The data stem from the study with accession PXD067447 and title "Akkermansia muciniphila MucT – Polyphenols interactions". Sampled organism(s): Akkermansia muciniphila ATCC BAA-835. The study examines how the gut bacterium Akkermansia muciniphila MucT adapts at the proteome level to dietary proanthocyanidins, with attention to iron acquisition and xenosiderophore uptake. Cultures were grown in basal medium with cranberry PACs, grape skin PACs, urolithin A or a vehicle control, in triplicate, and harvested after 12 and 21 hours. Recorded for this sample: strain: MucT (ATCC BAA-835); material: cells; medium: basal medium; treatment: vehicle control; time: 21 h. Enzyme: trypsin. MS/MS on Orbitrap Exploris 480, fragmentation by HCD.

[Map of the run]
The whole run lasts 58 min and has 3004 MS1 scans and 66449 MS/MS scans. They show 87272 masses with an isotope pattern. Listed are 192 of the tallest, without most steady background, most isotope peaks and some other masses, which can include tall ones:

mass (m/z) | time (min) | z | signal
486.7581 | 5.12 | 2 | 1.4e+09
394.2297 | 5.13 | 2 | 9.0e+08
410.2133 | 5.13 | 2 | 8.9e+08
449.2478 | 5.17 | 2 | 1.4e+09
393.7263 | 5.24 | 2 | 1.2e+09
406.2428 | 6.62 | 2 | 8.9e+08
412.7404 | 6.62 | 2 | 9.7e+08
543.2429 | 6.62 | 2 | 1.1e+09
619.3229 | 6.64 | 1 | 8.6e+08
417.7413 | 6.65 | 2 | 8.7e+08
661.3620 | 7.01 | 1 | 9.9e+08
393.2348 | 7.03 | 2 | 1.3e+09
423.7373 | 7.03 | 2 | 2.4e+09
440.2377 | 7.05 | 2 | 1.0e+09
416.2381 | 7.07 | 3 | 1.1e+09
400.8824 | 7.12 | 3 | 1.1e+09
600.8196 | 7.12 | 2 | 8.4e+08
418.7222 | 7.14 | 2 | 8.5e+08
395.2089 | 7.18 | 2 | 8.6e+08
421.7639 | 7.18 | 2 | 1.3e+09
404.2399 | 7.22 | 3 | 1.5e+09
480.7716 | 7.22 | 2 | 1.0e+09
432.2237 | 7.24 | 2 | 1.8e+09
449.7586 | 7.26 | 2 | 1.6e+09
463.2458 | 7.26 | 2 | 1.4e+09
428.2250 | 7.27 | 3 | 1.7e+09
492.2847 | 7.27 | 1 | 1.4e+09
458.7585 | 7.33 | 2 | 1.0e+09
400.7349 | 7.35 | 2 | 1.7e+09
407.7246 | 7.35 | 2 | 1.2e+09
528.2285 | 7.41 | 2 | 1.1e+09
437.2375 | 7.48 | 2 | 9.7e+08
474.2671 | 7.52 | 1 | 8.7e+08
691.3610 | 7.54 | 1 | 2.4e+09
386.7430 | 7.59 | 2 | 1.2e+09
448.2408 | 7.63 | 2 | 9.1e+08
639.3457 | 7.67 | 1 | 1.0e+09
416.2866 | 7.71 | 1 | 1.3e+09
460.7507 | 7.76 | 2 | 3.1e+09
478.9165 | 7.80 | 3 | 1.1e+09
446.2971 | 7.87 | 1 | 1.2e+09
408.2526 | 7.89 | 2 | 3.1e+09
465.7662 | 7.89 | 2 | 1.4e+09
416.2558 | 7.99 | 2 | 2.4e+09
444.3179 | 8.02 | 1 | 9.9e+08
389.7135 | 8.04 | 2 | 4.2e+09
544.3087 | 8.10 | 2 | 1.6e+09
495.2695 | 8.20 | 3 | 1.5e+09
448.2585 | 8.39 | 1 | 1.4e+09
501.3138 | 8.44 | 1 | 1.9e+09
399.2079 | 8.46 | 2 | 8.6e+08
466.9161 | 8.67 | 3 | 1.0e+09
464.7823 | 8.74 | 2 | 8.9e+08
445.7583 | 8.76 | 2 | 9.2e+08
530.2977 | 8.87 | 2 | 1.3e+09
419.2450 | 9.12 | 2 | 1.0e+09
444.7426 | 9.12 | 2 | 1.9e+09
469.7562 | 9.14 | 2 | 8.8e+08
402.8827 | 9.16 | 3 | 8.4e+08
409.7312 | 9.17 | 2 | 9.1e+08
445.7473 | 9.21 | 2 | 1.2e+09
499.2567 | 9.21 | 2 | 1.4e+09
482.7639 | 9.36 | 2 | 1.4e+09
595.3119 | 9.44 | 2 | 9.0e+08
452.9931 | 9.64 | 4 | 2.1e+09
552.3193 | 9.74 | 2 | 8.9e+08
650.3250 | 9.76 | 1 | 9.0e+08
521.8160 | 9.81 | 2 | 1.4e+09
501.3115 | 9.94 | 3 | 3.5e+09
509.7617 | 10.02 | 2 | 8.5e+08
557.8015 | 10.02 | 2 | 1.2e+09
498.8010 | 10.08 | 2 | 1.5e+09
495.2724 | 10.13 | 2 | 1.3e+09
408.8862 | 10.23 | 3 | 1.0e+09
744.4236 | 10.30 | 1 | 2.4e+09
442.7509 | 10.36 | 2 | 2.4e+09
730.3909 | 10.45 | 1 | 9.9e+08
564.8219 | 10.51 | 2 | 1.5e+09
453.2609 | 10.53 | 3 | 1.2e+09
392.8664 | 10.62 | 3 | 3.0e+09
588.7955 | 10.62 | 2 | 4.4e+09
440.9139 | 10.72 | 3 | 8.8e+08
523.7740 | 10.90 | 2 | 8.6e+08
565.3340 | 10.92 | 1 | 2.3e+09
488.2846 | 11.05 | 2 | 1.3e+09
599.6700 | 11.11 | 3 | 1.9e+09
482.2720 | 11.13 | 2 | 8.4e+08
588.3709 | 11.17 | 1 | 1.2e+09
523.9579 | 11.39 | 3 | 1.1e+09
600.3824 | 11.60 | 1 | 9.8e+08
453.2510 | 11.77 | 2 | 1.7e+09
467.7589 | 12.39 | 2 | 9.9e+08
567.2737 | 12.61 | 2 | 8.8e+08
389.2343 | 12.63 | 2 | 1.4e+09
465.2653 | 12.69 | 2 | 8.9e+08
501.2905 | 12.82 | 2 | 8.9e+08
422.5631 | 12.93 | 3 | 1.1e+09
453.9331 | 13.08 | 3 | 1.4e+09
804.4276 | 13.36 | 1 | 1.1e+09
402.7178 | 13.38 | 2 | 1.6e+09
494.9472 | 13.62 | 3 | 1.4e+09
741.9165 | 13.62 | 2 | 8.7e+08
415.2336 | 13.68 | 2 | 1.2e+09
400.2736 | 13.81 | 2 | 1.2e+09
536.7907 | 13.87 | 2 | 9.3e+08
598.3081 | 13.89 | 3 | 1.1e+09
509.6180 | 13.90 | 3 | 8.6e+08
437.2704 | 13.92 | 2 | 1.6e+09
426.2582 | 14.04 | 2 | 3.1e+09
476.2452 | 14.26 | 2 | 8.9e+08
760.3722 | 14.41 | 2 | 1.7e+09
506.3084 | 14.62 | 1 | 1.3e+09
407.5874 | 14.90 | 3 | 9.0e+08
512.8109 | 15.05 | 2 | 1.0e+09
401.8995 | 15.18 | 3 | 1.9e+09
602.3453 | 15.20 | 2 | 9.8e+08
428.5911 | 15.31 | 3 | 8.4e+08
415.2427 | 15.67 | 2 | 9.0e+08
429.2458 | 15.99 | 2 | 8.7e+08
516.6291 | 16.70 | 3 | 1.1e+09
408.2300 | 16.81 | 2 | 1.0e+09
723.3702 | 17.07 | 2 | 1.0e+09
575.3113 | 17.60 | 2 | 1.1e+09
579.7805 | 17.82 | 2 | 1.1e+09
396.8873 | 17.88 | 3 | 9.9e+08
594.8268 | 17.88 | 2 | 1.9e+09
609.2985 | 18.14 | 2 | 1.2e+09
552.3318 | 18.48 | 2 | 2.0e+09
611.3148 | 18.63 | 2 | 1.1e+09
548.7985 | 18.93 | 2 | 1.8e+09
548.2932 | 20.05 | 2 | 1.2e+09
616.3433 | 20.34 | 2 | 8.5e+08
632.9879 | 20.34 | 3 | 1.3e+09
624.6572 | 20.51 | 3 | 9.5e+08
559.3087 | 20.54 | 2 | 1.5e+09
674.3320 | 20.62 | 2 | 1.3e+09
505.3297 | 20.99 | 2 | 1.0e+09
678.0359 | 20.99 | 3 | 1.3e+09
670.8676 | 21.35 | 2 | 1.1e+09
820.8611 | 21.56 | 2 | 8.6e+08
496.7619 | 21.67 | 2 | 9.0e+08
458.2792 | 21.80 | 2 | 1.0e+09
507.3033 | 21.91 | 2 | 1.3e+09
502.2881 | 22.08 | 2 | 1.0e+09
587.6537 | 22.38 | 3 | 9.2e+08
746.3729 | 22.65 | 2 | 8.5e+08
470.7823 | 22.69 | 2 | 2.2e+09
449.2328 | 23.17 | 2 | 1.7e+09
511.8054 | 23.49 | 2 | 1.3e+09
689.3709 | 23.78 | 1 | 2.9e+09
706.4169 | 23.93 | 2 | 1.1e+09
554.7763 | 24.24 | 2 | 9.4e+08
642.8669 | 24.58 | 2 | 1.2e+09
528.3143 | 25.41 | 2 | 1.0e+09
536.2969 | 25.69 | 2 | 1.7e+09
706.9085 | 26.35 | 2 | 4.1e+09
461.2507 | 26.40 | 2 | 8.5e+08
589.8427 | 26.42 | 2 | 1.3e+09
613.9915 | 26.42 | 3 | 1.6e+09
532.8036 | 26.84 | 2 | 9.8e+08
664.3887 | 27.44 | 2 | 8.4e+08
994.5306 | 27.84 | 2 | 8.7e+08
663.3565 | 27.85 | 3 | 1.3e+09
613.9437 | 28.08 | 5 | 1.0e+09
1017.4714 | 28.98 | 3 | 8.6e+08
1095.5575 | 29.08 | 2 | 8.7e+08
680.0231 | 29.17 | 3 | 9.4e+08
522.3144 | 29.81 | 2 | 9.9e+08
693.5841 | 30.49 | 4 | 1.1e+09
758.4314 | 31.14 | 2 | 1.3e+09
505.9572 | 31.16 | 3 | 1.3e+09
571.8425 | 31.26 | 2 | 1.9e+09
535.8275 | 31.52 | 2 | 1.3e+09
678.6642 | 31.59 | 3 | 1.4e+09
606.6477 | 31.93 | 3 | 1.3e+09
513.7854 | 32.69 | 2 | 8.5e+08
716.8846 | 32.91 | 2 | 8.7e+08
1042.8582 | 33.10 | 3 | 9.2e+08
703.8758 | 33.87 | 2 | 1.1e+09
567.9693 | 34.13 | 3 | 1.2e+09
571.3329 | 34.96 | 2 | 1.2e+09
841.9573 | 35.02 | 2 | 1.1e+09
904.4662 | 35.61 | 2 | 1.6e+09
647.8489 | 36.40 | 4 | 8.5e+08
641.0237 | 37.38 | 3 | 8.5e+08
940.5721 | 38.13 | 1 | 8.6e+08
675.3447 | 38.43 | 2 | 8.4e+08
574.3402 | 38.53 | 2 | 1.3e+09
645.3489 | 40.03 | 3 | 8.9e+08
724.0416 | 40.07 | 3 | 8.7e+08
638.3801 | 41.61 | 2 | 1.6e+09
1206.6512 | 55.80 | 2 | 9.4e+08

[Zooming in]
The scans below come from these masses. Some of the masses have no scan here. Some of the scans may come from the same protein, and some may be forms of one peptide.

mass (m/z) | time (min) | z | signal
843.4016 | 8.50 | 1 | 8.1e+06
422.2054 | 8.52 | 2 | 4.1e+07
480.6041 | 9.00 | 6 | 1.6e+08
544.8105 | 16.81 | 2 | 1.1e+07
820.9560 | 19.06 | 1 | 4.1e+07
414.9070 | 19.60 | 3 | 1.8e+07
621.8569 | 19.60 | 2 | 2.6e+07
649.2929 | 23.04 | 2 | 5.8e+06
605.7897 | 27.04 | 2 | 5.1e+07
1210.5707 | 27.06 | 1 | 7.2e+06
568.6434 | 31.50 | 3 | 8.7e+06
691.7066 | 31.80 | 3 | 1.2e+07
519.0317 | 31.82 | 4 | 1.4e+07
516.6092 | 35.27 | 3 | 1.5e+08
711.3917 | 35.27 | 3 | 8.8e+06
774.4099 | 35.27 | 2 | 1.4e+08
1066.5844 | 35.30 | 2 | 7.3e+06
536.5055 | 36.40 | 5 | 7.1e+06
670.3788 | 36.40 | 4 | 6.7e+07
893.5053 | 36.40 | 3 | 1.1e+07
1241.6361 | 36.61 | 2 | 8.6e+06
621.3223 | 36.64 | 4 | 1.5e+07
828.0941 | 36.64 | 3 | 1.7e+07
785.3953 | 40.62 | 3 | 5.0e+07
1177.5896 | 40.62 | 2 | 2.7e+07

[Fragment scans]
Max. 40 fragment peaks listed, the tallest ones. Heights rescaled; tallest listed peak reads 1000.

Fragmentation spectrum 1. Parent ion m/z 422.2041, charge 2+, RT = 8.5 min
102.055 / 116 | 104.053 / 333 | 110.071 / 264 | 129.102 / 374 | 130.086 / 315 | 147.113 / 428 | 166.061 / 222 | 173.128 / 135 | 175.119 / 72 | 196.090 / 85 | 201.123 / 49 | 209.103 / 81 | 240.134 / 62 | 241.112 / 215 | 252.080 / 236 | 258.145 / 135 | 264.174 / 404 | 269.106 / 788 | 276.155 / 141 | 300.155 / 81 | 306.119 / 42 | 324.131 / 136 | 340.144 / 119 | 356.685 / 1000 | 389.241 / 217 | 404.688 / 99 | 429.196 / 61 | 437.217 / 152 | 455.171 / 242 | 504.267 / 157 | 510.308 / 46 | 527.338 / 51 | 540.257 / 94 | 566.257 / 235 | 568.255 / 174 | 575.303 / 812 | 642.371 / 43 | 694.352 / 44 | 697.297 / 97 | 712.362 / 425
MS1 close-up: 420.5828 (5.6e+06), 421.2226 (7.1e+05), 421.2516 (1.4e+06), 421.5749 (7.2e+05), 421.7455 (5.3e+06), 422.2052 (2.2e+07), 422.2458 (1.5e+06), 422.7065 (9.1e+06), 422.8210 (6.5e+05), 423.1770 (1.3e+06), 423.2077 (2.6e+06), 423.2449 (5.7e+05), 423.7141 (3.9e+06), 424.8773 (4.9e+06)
Fragment annotation: {"y1+": 147.113, "y2+": 276.155, "y3+": 389.241, "y4+": 504.267, "y5+": 575.303, "y6+": 712.362, "y6++": 356.685, "b2+": 269.106, "b3+": 340.144, "b4+": 455.171, "b5+": 568.255, "b6+": 697.297, "y1-H2O+": 129.102, "y1-NH3+": 130.086, "y2-H2O+": 258.145, "y6-H2O+": 694.352, "a2+": 241.112, "a5+": 540.257, "int. HA": 209.103, "int. ADL": 300.155, "int. HAD": 324.131, "int. ADLE": 429.196, "int. HADL": 437.217, "E immonium": 102.055, "M immonium": 104.053, "H immonium": 110.071}
Interpretation: MHADLEK
ID confidence: almost certain
Other candidates: none

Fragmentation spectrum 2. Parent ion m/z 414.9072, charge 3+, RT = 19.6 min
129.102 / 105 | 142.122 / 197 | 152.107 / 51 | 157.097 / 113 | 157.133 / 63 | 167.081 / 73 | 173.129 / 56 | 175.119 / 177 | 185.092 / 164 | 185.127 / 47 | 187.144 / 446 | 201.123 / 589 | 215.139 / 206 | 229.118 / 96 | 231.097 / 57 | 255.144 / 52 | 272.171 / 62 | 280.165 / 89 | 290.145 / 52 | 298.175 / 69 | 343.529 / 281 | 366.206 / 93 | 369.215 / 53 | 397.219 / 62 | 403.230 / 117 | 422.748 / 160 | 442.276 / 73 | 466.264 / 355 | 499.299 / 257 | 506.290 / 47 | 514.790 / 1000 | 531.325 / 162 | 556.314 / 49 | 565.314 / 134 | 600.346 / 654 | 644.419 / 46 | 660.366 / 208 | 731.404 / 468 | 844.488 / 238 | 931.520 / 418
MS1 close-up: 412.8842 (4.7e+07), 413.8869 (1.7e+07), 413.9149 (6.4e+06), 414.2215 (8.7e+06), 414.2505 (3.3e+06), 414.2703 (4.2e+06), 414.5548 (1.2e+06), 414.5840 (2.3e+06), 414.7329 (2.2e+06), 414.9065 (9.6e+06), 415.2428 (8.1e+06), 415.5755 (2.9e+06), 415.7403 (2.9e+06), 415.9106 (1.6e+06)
Fragment annotation: {"y1+": 175.119, "y2+": 290.145, "y3+": 403.230, "y4+": 531.325, "y5+": 660.366, "y6+": 731.404, "y6++": 366.206, "y7+": 844.488, "y7++": 422.748, "y8+": 931.520, "y8++": 466.264, "y9++": 514.790, "y9+++": 343.529, "y10++": 565.314, "b2+": 215.139, "y10-H2O++": 556.314, "a2+": 187.144, "int. PS-CO": 157.097, "int. LA-CO": 157.133, "int. PS-H2O": 167.081, "int. SL-CO": 173.129, "int. PS": 185.092, "int. LA": 185.127, "int. SL": 201.123, "int. LD": 229.118, "int. PSL-H2O": 280.165, "int. PSL": 298.175, "int. PSLA": 369.215}
Interpretation: ITPSLAEKLDR
ID confidence: almost certain
Other candidates: none

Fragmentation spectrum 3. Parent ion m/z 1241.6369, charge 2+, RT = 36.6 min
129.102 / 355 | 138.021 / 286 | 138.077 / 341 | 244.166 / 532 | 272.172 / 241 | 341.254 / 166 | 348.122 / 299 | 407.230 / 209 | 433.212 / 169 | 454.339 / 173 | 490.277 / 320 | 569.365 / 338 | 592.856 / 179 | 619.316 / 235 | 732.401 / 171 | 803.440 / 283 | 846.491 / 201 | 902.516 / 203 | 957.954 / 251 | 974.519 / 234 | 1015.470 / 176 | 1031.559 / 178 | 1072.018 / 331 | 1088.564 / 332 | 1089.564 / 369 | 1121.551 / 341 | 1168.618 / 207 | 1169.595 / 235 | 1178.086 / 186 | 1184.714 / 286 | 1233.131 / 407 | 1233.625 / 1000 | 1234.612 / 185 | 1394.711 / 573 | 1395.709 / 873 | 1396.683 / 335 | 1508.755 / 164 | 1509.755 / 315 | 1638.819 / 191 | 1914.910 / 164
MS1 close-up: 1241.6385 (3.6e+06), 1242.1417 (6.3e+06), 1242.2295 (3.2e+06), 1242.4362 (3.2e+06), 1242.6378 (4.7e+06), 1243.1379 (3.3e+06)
Fragment annotation: {"y2+": 272.172, "y4+": 490.277, "y5+": 619.316, "y6+": 732.401, "y7+": 803.440, "y8+": 902.516, "y9+": 1031.559, "y10+": 1168.618, "y12+": 1394.711, "y13+": 1508.755, "b3+": 341.254, "b4+": 454.339, "b5+": 569.365, "b8+": 974.519, "b9+": 1088.564, "precursor-NH3++": 1233.131, "b9+ isotope": 1089.564, "precursor-NH3++ isotope": 1233.625, "y12+ isotope": 1395.709}
Interpretation: KLVIDFEENPEHEVALEFAPR
ID confidence: almost certain
Other candidates: none

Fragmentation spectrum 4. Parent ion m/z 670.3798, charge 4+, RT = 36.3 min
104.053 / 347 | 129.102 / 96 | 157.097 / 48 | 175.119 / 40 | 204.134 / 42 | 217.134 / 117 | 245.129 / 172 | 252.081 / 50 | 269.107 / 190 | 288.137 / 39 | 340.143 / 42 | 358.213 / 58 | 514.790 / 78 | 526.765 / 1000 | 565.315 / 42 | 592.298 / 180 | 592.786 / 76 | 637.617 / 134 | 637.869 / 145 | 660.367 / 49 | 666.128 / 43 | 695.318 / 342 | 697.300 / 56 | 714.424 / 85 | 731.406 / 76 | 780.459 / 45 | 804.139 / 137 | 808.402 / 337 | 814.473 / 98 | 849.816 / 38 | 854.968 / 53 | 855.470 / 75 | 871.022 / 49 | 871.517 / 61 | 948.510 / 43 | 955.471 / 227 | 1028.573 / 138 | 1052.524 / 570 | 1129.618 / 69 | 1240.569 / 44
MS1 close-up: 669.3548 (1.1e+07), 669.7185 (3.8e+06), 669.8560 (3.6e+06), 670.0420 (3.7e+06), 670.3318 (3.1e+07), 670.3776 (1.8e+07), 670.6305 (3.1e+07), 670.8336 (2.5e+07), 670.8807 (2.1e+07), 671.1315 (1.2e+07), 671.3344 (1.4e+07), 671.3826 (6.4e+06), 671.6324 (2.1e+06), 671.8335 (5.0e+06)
Against scan 2, the neutral mass is about 1435.79 Da heavier. Shared peaks include scan 2's y1+, y5+, y6+, y9++ and y10++.
Fragment annotation: {"y1+": 175.119, "y5+": 660.367, "y6+": 731.406, "y9+": 1028.573, "y9++": 514.790, "y10+": 1129.618, "y10++": 565.315, "y13++": 714.424, "y15++": 814.473, "y16++": 871.022, "y21+++": 780.459, "y22+++": 804.139, "y23+++": 849.816, "y23++++": 637.617, "b2+": 269.107, "b3+": 340.143, "b6+": 697.300, "precursor-NH3++++": 666.128, "M immonium": 104.053, "y23++++ isotope": 637.869, "y16++ isotope": 871.517}
Interpretation: MHADLEKLLSLGKITPSLAEKLDR
ID confidence: almost certain
Other candidates: none
Further peaks fit a co-eluting peptide: VGMPFICGPYAGK, charge 2, m/z 670.33; its peaks: b2+ 157.097, y2+ 204.134, b3+ 288.137, y7+ 695.318, y8+ 808.402, y9+ 955.471, y10+ 1052.524

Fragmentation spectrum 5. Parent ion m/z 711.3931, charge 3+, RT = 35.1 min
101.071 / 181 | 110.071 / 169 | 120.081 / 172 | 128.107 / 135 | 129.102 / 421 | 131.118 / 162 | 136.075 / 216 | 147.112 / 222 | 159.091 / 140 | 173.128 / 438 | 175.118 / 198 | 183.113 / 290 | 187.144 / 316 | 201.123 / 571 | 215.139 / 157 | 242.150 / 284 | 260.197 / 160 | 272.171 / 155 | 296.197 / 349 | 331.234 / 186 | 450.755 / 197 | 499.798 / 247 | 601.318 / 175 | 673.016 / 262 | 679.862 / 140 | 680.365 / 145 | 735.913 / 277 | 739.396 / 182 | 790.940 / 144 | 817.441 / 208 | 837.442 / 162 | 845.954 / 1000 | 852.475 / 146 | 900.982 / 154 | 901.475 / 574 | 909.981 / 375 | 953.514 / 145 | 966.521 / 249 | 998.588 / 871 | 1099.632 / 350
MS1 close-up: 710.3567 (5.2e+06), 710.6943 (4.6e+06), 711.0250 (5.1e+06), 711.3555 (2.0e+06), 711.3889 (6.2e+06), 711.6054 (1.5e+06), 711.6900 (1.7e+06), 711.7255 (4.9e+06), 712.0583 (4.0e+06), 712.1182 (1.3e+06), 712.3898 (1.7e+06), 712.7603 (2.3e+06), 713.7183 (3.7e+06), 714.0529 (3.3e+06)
Fragment annotation: {"y1+": 147.112, "y2+": 260.197, "y3+": 331.234, "y9+": 998.588, "y9++": 499.798, "y10+": 1099.632, "y14++": 735.913, "y15++": 817.441, "y16++": 845.954, "y17++": 909.981, "y18++": 966.521, "b2+": 201.123, "b17++": 901.475, "y1-H2O+": 129.102, "y16-NH3++": 837.442, "y17-H2O++": 900.982, "b2-H2O+": 183.113, "b3-H2O+": 296.197, "a2+": 173.128, "int. TL-CO": 187.144, "int. TL": 215.139, "int. LQ": 242.150, "Q immonium": 101.071, "Y immonium": 136.075}
Interpretation: VTLQGYGNSLTPEKLEAALK
ID confidence: almost certain
Other candidates: none

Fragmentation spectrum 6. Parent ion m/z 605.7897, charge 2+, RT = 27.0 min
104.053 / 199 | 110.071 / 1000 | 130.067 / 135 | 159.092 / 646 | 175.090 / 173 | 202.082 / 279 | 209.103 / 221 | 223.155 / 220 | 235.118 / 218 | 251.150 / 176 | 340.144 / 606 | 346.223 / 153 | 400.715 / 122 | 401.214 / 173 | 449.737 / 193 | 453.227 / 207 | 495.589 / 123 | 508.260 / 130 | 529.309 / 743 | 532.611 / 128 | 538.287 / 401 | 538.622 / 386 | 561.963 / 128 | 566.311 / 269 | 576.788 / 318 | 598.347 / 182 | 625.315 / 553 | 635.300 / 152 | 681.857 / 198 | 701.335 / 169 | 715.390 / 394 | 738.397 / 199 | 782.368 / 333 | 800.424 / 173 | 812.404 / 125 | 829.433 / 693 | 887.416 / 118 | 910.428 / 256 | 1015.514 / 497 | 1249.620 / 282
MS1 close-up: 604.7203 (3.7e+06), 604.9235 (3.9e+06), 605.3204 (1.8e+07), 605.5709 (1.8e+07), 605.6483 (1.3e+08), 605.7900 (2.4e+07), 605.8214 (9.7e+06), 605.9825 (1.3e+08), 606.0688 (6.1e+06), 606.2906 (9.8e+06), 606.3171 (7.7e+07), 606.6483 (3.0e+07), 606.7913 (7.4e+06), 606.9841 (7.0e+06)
Fragment annotation: {"y5+": 635.300, "y6+": 782.368, "y7+": 910.428, "b2+": 202.082, "M immonium": 104.053}
Interpretation: SNVQFMMPTR
ID confidence: highly likely
Other candidates: none
Further peaks fit a co-eluting peptide: MAHILPHWNWPERK, charge 3, m/z 605.65; its peaks: b3+ 340.144, b4+ 453.227, y4+ 529.309, b5+ 566.311, y5+ 715.390, b7+ 800.424, y6+ 829.433, y7+ 1015.514, y9+ 1249.620

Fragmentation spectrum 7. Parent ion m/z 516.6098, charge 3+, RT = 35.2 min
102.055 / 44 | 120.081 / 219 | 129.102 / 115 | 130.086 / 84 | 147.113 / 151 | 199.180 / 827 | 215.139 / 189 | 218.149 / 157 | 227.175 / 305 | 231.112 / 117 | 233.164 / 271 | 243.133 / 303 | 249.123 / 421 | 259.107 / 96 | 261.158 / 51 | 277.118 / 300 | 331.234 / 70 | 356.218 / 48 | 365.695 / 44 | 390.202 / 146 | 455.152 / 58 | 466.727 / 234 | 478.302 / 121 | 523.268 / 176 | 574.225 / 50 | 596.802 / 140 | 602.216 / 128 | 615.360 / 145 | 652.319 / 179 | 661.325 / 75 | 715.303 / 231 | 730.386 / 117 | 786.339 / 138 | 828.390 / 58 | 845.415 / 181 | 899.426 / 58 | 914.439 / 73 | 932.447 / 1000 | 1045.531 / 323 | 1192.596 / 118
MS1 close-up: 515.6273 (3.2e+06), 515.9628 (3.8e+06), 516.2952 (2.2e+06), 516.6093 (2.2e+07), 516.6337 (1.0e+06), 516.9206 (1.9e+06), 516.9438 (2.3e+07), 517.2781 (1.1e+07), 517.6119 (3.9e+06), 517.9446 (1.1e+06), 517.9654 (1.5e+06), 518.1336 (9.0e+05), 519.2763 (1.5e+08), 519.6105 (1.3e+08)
Fragment annotation: {"y1+": 147.113, "y2+": 218.149, "y3+": 331.234, "y4+": 478.302, "y5+": 615.360, "y6+": 730.386, "y6++": 365.695, "y7+": 845.415, "y8+": 932.447, "y8++": 466.727, "y9+": 1045.531, "y9++": 523.268, "y10+": 1192.596, "y10++": 596.802, "y11++": 661.325, "b2+": 227.175, "b3+": 356.218, "y1-H2O+": 129.102, "y1-NH3+": 130.086, "y7-NH3+": 828.390, "y8-H2O+": 914.439, "y11-H2O++": 652.319, "a2+": 199.180, "int. LE-CO": 215.139, "int. FI-CO": 233.164, "int. LE": 243.133, "int. EF-CO": 249.123, "int. EF-H2O": 259.107, "int. FI": 261.158, "int. EF": 277.118, "int. LEF": 390.202, "int. SDDH": 455.152, "E immonium": 102.055, "F immonium": 120.081}
Interpretation: ILEFISDDHFLAK
ID confidence: almost certain
Other candidates: none

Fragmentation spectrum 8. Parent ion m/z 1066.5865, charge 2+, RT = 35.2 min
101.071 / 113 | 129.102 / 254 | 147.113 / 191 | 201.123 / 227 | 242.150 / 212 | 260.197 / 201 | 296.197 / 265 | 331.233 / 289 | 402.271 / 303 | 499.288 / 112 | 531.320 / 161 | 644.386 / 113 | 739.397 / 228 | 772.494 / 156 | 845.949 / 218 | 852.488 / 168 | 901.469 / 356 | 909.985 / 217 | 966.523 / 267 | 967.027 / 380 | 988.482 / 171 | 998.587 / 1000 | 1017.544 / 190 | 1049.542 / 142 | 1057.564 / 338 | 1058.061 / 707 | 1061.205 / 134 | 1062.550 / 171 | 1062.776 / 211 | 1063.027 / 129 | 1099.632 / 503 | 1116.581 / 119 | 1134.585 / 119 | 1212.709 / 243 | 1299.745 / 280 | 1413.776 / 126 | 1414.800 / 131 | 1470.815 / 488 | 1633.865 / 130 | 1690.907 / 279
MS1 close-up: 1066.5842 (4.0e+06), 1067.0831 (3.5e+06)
The same neutral mass as scan 5, at another charge and at about the same time. The peaks in common include scan 5's y1+, y2+, y3+, y9+, y10+, y16++, y17++ and y18++.
Fragment annotation: {"y1+": 147.113, "y2+": 260.197, "y3+": 331.233, "y4+": 402.271, "y5+": 531.320, "y6+": 644.386, "y7+": 772.494, "y9+": 998.587, "y10+": 1099.632, "y11+": 1212.709, "y12+": 1299.745, "y13+": 1413.776, "y14+": 1470.815, "y15+": 1633.865, "y16+": 1690.907, "y16++": 845.949, "y17++": 909.985, "y18++": 966.523, "b2+": 201.123, "b5+": 499.288, "b11+": 1134.585, "b17++": 901.469, "y1-H2O+": 129.102, "b3-H2O+": 296.197, "b11-H2O+": 1116.581, "precursor-H2O++": 1057.564, "precursor-NH3++": 1058.061, "int. LQ": 242.150, "Q immonium": 101.071, "y18++ isotope": 967.027}
Interpretation: VTLQGYGNSLTPEKLEAALK
ID confidence: almost certain
Other candidates: none

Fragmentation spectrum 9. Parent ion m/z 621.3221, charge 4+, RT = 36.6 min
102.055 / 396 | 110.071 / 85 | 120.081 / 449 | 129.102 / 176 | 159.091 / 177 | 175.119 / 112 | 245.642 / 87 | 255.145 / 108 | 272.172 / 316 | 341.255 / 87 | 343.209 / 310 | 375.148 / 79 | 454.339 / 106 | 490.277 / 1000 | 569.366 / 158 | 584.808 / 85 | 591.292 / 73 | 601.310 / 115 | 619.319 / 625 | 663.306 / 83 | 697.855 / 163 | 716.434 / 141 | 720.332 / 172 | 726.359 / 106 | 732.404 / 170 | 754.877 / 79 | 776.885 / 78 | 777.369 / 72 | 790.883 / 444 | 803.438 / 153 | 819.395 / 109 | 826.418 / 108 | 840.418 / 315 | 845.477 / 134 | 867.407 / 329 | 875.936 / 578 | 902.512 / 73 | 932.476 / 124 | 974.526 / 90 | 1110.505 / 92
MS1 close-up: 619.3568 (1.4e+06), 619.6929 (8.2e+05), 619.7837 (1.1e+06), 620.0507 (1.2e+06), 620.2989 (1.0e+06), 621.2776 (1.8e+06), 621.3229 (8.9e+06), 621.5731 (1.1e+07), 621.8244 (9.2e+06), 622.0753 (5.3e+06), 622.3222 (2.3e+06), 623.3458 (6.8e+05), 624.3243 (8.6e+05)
Same neutral mass as scan 3, in a different charge state and at about the same time. Recurring here: that scan's b5+, b8+, y2+, y4+, y5+, y6+, y7+ and y8+.
Fragment annotation: {"y1+": 175.119, "y2+": 272.172, "y3+": 343.209, "y4+": 490.277, "y4++": 245.642, "y5+": 619.319, "y6+": 732.404, "y7+": 803.438, "y8+": 902.512, "y10++": 584.808, "y12++": 697.855, "y13++": 754.877, "y14++": 819.395, "b3+": 341.255, "b4+": 454.339, "b5+": 569.366, "b6+": 716.434, "b7+": 845.477, "b8+": 974.526, "b12++": 726.359, "b13++": 790.883, "b14++": 840.418, "b15++": 875.936, "b16++": 932.476, "y2-NH3+": 255.145, "y5-H2O+": 601.310, "int. PEHEVA": 663.306, "E immonium": 102.055, "H immonium": 110.071, "F immonium": 120.081}
Interpretation: KLVIDFEENPEHEVALEFAPR
ID confidence: almost certain
Other candidates: none

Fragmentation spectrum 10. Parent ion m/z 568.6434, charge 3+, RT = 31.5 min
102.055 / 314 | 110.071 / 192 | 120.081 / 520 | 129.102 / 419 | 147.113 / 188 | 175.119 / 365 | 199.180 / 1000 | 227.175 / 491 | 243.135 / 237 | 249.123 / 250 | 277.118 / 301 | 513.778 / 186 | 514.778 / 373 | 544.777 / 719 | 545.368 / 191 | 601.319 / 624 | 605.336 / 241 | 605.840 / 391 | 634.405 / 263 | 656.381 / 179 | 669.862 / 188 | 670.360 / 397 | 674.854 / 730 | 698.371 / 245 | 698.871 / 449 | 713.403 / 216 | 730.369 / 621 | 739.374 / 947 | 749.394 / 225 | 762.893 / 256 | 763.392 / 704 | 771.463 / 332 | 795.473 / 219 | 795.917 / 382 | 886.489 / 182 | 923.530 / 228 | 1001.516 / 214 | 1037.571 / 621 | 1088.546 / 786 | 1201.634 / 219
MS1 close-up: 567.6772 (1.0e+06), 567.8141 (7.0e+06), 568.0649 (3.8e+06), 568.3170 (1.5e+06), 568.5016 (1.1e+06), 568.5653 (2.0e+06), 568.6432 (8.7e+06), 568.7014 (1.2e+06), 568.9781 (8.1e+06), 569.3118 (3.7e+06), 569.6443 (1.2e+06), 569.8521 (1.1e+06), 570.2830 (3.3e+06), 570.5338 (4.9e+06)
Compared with scan 7, the neutral mass is about 156.10 Da heavier. The peaks in common include scan 7's b2+. Moved by the same mass: scan 7's y4+ to 634.405 (y5+ here), y5+ to 771.463 (y6+ here), y6+ to 886.489 (y7+ here), y7+ to 1001.516 (y8+ here), y8+ to 1088.546 (y9+ here).
Fragment annotation: {"y1+": 175.119, "y5+": 634.405, "y6+": 771.463, "y7+": 886.489, "y8+": 1001.516, "y9+": 1088.546, "y9++": 544.777, "y10+": 1201.634, "y10++": 601.319, "y11++": 674.854, "y12++": 739.374, "y13++": 795.917, "b2+": 227.175, "y12-H2O++": 730.369, "a2+": 199.180, "int. LE": 243.135, "int. EF-CO": 249.123, "int. EF": 277.118, "E immonium": 102.055, "H immonium": 110.071, "F immonium": 120.081}
Interpretation: ILEFISDDHFLAKR
ID confidence: almost certain
Other candidates: none

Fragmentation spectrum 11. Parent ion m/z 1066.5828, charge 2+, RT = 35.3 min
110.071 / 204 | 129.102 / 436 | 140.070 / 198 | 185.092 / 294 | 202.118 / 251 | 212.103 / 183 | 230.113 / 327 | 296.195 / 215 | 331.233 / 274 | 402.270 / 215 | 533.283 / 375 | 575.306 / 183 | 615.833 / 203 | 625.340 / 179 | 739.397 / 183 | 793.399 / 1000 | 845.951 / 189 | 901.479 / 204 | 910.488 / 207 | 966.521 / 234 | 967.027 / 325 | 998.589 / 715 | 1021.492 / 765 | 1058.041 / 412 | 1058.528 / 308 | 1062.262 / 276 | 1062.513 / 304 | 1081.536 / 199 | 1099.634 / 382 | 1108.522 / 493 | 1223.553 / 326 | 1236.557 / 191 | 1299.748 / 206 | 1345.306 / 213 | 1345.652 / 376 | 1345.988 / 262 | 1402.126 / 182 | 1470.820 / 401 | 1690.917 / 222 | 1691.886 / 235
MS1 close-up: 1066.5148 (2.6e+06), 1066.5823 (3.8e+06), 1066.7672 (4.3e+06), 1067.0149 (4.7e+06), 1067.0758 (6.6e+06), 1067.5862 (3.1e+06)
Same neutral mass as scan 5, at another charge and at about the same time. Shared peaks include scan 5's b17++, y3+, y9+, y10+, y16++ and y18++.
Fragment annotation: {"y3+": 331.233, "y4+": 402.270, "y9+": 998.589, "y10+": 1099.634, "y12+": 1299.748, "y14+": 1470.820, "y16+": 1690.917, "y16++": 845.951, "y18++": 966.521, "b17++": 901.479, "y1-H2O+": 129.102, "b3-H2O+": 296.195, "y18++ isotope": 967.027}
Interpretation: VTLQGYGNSLTPEKLEAALK
ID confidence: highly likely
Other candidates: none

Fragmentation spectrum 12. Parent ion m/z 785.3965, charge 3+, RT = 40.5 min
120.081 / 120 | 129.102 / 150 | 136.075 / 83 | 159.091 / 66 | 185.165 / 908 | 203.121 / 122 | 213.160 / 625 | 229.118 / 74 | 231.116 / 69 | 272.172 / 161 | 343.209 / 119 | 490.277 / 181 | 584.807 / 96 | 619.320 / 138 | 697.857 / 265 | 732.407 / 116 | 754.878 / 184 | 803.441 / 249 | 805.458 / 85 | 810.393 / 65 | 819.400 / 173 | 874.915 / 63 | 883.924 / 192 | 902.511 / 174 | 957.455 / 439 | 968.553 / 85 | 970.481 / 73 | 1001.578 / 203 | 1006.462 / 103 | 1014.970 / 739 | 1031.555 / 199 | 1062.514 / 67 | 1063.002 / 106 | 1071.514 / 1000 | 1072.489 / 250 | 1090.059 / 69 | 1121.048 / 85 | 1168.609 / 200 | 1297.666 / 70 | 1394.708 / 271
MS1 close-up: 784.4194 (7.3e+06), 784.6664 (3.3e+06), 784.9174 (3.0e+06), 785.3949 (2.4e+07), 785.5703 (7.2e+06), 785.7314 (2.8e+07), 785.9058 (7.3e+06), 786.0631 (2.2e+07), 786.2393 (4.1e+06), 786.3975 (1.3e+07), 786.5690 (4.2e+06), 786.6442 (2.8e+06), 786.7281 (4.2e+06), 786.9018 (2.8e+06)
Relative to scan 3, this peptide measures about 128.09 Da lighter. The peaks in common include that scan's y4+, y5+, y6+, y7+, y8+, y9+, y10+ and y12+. Moved by the same mass: scan 3's b3+ to 213.160 (b2+ here).
Fragment annotation: {"y2+": 272.172, "y3+": 343.209, "y4+": 490.277, "y5+": 619.320, "y6+": 732.407, "y7+": 803.441, "y8+": 902.511, "y9+": 1031.555, "y10+": 1168.609, "y10++": 584.807, "y11+": 1297.666, "y12+": 1394.708, "y12++": 697.857, "y13++": 754.878, "y14++": 819.400, "y15++": 883.924, "y16++": 957.455, "y17++": 1014.970, "y18++": 1071.514, "y19++": 1121.048, "b2+": 213.160, "y14-H2O++": 810.393, "y15-H2O++": 874.915, "y17-NH3++": 1006.462, "y18-H2O++": 1062.514, "y18-NH3++": 1063.002, "a2+": 185.165, "int. ID": 229.118, "F immonium": 120.081}
Interpretation: LVIDFEENPEHEVALEFAPR
ID confidence: almost certain
Other candidates: none

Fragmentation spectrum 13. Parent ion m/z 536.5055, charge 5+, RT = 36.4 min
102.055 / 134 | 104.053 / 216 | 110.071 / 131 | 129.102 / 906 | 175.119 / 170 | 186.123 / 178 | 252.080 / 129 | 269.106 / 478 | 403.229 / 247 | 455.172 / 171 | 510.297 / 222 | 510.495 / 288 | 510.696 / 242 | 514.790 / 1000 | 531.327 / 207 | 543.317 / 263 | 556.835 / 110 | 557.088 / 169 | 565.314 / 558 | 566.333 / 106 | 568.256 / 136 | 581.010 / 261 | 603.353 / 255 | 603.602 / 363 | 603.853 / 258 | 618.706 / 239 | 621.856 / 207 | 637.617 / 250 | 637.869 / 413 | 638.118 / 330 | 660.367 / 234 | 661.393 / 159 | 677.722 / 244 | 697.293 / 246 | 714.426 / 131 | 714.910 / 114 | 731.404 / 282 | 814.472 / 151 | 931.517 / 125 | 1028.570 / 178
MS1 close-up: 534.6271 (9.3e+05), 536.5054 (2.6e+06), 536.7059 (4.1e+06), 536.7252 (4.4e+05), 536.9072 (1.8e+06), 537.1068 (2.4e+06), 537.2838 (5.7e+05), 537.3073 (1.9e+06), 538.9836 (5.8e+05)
Same neutral mass as scan 4, in a different charge state and at about the same time. Shared peaks include that scan's b6+, y1+, y5+, y6+, y9+, y9++, y10++ and y15++.
Fragment annotation: {"y1+": 175.119, "y3+": 403.229, "y4+": 531.327, "y5+": 660.367, "y6+": 731.404, "y8+": 931.517, "y9+": 1028.570, "y9++": 514.790, "y10++": 565.314, "y11++": 621.856, "y15++": 814.472, "y15+++": 543.317, "y16+++": 581.010, "y17+++": 618.706, "y23^5": 510.297, "b2+": 269.106, "b4+": 455.172, "b5+": 568.256, "b6+": 697.293, "int. GK": 186.123, "E immonium": 102.055, "M immonium": 104.053, "H immonium": 110.071, "y23^5 isotope": 510.495, "y23^5 2nd isotope": 510.696}
Interpretation: MHADLEKLLSLGKITPSLAEKLDR
ID confidence: almost certain
Other candidates: none

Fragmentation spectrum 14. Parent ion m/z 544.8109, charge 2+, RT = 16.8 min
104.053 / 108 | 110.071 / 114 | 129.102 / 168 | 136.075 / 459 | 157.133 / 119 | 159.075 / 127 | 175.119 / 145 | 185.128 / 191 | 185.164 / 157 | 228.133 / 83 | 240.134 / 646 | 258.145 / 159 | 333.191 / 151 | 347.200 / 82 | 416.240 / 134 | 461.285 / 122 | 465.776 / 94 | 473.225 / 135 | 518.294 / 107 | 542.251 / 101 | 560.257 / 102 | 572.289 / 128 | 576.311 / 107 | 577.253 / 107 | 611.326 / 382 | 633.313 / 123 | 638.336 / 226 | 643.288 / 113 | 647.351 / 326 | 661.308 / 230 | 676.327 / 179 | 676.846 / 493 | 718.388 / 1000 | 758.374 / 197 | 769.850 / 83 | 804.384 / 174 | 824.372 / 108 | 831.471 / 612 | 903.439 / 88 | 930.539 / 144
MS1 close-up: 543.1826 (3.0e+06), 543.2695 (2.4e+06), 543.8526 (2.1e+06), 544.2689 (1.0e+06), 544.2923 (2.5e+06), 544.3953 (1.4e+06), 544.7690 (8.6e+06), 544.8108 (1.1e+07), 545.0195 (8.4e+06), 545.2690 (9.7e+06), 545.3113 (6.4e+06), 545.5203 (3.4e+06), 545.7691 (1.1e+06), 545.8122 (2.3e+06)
Fragment annotation: {"y2+": 333.191, "y3+": 461.285, "y4+": 576.311, "y5+": 647.351, "y6+": 718.388, "y7+": 831.471, "y7++": 416.240, "y8+": 930.539, "y8++": 465.776, "b2+": 159.075, "b3+": 258.145, "y1-H2O+": 129.102, "b3-H2O+": 240.134, "int. IA-CO": 157.133, "int. IA": 185.128}
Interpretation: GTVIAADKWK
ID confidence: almost certain
Other candidates: none
Further peaks fit a co-eluting peptide: RGGVCSTYMADRLQPGHTAR, charge 4, m/z 544.77; its peaks: y1+ 175.119, b5+ 473.225, b6+ 560.257, y6+ 638.336, b7+ 661.308, b8+ 824.372

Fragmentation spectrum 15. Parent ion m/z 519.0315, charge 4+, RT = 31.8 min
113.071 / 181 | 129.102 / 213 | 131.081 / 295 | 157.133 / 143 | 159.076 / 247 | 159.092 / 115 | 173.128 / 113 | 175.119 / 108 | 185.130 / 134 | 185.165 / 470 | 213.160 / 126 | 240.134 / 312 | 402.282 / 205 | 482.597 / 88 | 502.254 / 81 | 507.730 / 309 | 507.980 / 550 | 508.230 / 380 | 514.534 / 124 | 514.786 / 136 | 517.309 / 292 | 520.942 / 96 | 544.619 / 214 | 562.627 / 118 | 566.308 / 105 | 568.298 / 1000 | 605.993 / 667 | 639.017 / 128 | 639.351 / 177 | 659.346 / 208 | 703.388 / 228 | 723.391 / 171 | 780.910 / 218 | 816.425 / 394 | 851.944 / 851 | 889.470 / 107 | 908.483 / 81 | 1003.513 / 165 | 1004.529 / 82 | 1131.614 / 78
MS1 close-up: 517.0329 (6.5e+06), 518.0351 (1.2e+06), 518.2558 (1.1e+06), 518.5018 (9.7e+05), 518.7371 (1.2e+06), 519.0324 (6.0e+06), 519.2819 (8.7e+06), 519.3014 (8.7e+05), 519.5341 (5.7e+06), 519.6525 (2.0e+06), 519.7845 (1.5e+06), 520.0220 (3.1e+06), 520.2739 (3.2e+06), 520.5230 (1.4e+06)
Fragment annotation: {"y1+": 175.119, "y3+": 402.282, "y4+": 517.309, "y5+": 703.388, "y6+": 889.470, "y7+": 1003.513, "y7++": 502.254, "y8+": 1131.614, "y8++": 566.308, "y9++": 659.346, "y10++": 723.391, "y10+++": 482.597, "y11++": 780.910, "y11+++": 520.942, "y12++": 816.425, "y12+++": 544.619, "y13++": 851.944, "y13+++": 568.298, "y14++": 908.483, "y14+++": 605.993, "y15+++": 639.017, "b2+": 159.076, "b3-H2O+": 240.134, "a2+": 131.081, "precursor-H2O++++": 514.534, "int. IA-CO": 157.133, "int. IA": 185.130, "int. VI-CO": 185.165, "int. VI": 213.160, "W immonium": 159.092, "precursor-H2O++++ isotope": 514.786, "y15+++ isotope": 639.351}
Interpretation: GTVIAADKWKNWWDKVR
ID confidence: almost certain
Other candidates: none

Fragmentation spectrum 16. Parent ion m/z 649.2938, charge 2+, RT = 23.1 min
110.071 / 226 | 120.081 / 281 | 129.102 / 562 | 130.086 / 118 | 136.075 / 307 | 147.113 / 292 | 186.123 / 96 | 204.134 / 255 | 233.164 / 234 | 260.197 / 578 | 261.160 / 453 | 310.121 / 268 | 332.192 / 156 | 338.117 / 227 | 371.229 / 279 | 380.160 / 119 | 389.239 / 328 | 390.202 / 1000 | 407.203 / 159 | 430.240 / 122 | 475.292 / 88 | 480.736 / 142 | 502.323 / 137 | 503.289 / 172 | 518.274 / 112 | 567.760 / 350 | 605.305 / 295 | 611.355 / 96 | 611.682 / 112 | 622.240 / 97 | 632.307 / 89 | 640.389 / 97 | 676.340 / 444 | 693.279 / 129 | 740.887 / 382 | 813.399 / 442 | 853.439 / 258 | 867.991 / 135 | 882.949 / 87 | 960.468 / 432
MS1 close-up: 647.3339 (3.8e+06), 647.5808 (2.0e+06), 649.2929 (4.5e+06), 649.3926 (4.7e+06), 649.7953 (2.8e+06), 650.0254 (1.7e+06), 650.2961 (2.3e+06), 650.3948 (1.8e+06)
Fragment annotation: {"y1+": 147.113, "y2+": 204.134, "y4+": 332.192, "y5+": 518.274, "y6+": 605.305, "y7+": 676.340, "y8+": 813.399, "y8++": 407.203, "y9+": 960.468, "y9++": 480.736, "y10++": 567.760, "b2+": 338.117, "b4+": 622.240, "b5+": 693.279, "y1-H2O+": 129.102, "y1-NH3+": 130.086, "y2-H2O+": 186.123, "a2+": 310.121, "H immonium": 110.071, "F immonium": 120.081, "Y immonium": 136.075}
Interpretation: YC(pam)FHASWGAGK
ID confidence: highly likely
Other candidates: none

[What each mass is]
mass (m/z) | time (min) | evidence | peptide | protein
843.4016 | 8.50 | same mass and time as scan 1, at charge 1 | MHADLEK | GreA/GreB family elongation factor (B2UNZ9)
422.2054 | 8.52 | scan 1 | MHADLEK | GreA/GreB family elongation factor (B2UNZ9)
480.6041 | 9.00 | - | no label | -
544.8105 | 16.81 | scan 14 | GTVIAADKWK | GreA/GreB family elongation factor (B2UNZ9)
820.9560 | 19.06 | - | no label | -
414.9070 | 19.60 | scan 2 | ITPSLAEKLDR | GreA/GreB family elongation factor (B2UNZ9)
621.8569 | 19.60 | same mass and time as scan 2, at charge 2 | ITPSLAEKLDR | GreA/GreB family elongation factor (B2UNZ9)
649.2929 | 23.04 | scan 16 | YC(pam)FHASWGAGK | GreA/GreB family elongation factor (B2UNZ9)
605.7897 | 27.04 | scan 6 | SNVQFMMPTR | GreA/GreB family elongation factor (B2UNZ9)
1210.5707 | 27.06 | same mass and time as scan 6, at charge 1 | SNVQFMMPTR | GreA/GreB family elongation factor (B2UNZ9)
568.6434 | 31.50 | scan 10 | ILEFISDDHFLAKR | GreA/GreB family elongation factor (B2UNZ9)
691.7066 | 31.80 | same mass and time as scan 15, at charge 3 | GTVIAADKWKNWWDKVR | GreA/GreB family elongation factor (B2UNZ9)
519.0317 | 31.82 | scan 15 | GTVIAADKWKNWWDKVR | GreA/GreB family elongation factor (B2UNZ9)
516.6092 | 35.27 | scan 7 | ILEFISDDHFLAK | GreA/GreB family elongation factor (B2UNZ9)
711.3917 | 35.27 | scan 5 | VTLQGYGNSLTPEKLEAALK | GreA/GreB family elongation factor (B2UNZ9)
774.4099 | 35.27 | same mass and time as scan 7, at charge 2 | ILEFISDDHFLAK | GreA/GreB family elongation factor (B2UNZ9)
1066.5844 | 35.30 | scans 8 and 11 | VTLQGYGNSLTPEKLEAALK | GreA/GreB family elongation factor (B2UNZ9)
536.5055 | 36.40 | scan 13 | MHADLEKLLSLGKITPSLAEKLDR | GreA/GreB family elongation factor (B2UNZ9)
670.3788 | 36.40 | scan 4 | MHADLEKLLSLGKITPSLAEKLDR | GreA/GreB family elongation factor (B2UNZ9)
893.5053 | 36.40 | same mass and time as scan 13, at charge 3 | MHADLEKLLSLGKITPSLAEKLDR | GreA/GreB family elongation factor (B2UNZ9)
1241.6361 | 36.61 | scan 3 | KLVIDFEENPEHEVALEFAPR | GreA/GreB family elongation factor (B2UNZ9)
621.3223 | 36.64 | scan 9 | KLVIDFEENPEHEVALEFAPR | GreA/GreB family elongation factor (B2UNZ9)
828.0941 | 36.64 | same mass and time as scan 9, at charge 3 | KLVIDFEENPEHEVALEFAPR | GreA/GreB family elongation factor (B2UNZ9)
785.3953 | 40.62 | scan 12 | LVIDFEENPEHEVALEFAPR | GreA/GreB family elongation factor (B2UNZ9)
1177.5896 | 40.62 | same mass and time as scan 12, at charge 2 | LVIDFEENPEHEVALEFAPR | GreA/GreB family elongation factor (B2UNZ9)

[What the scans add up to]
- Scans 1, 2, 3, 4, 5, 6, 7, 8, 9, 10, 11, 12, 13, 14, 15 and 16: 12 peptides of GreA/GreB family elongation factor (Amuc_0531, B2UNZ9). These scans cover residues 1-24, 30-40, 50-84, 105-141 and 146-155 of its 615 residues.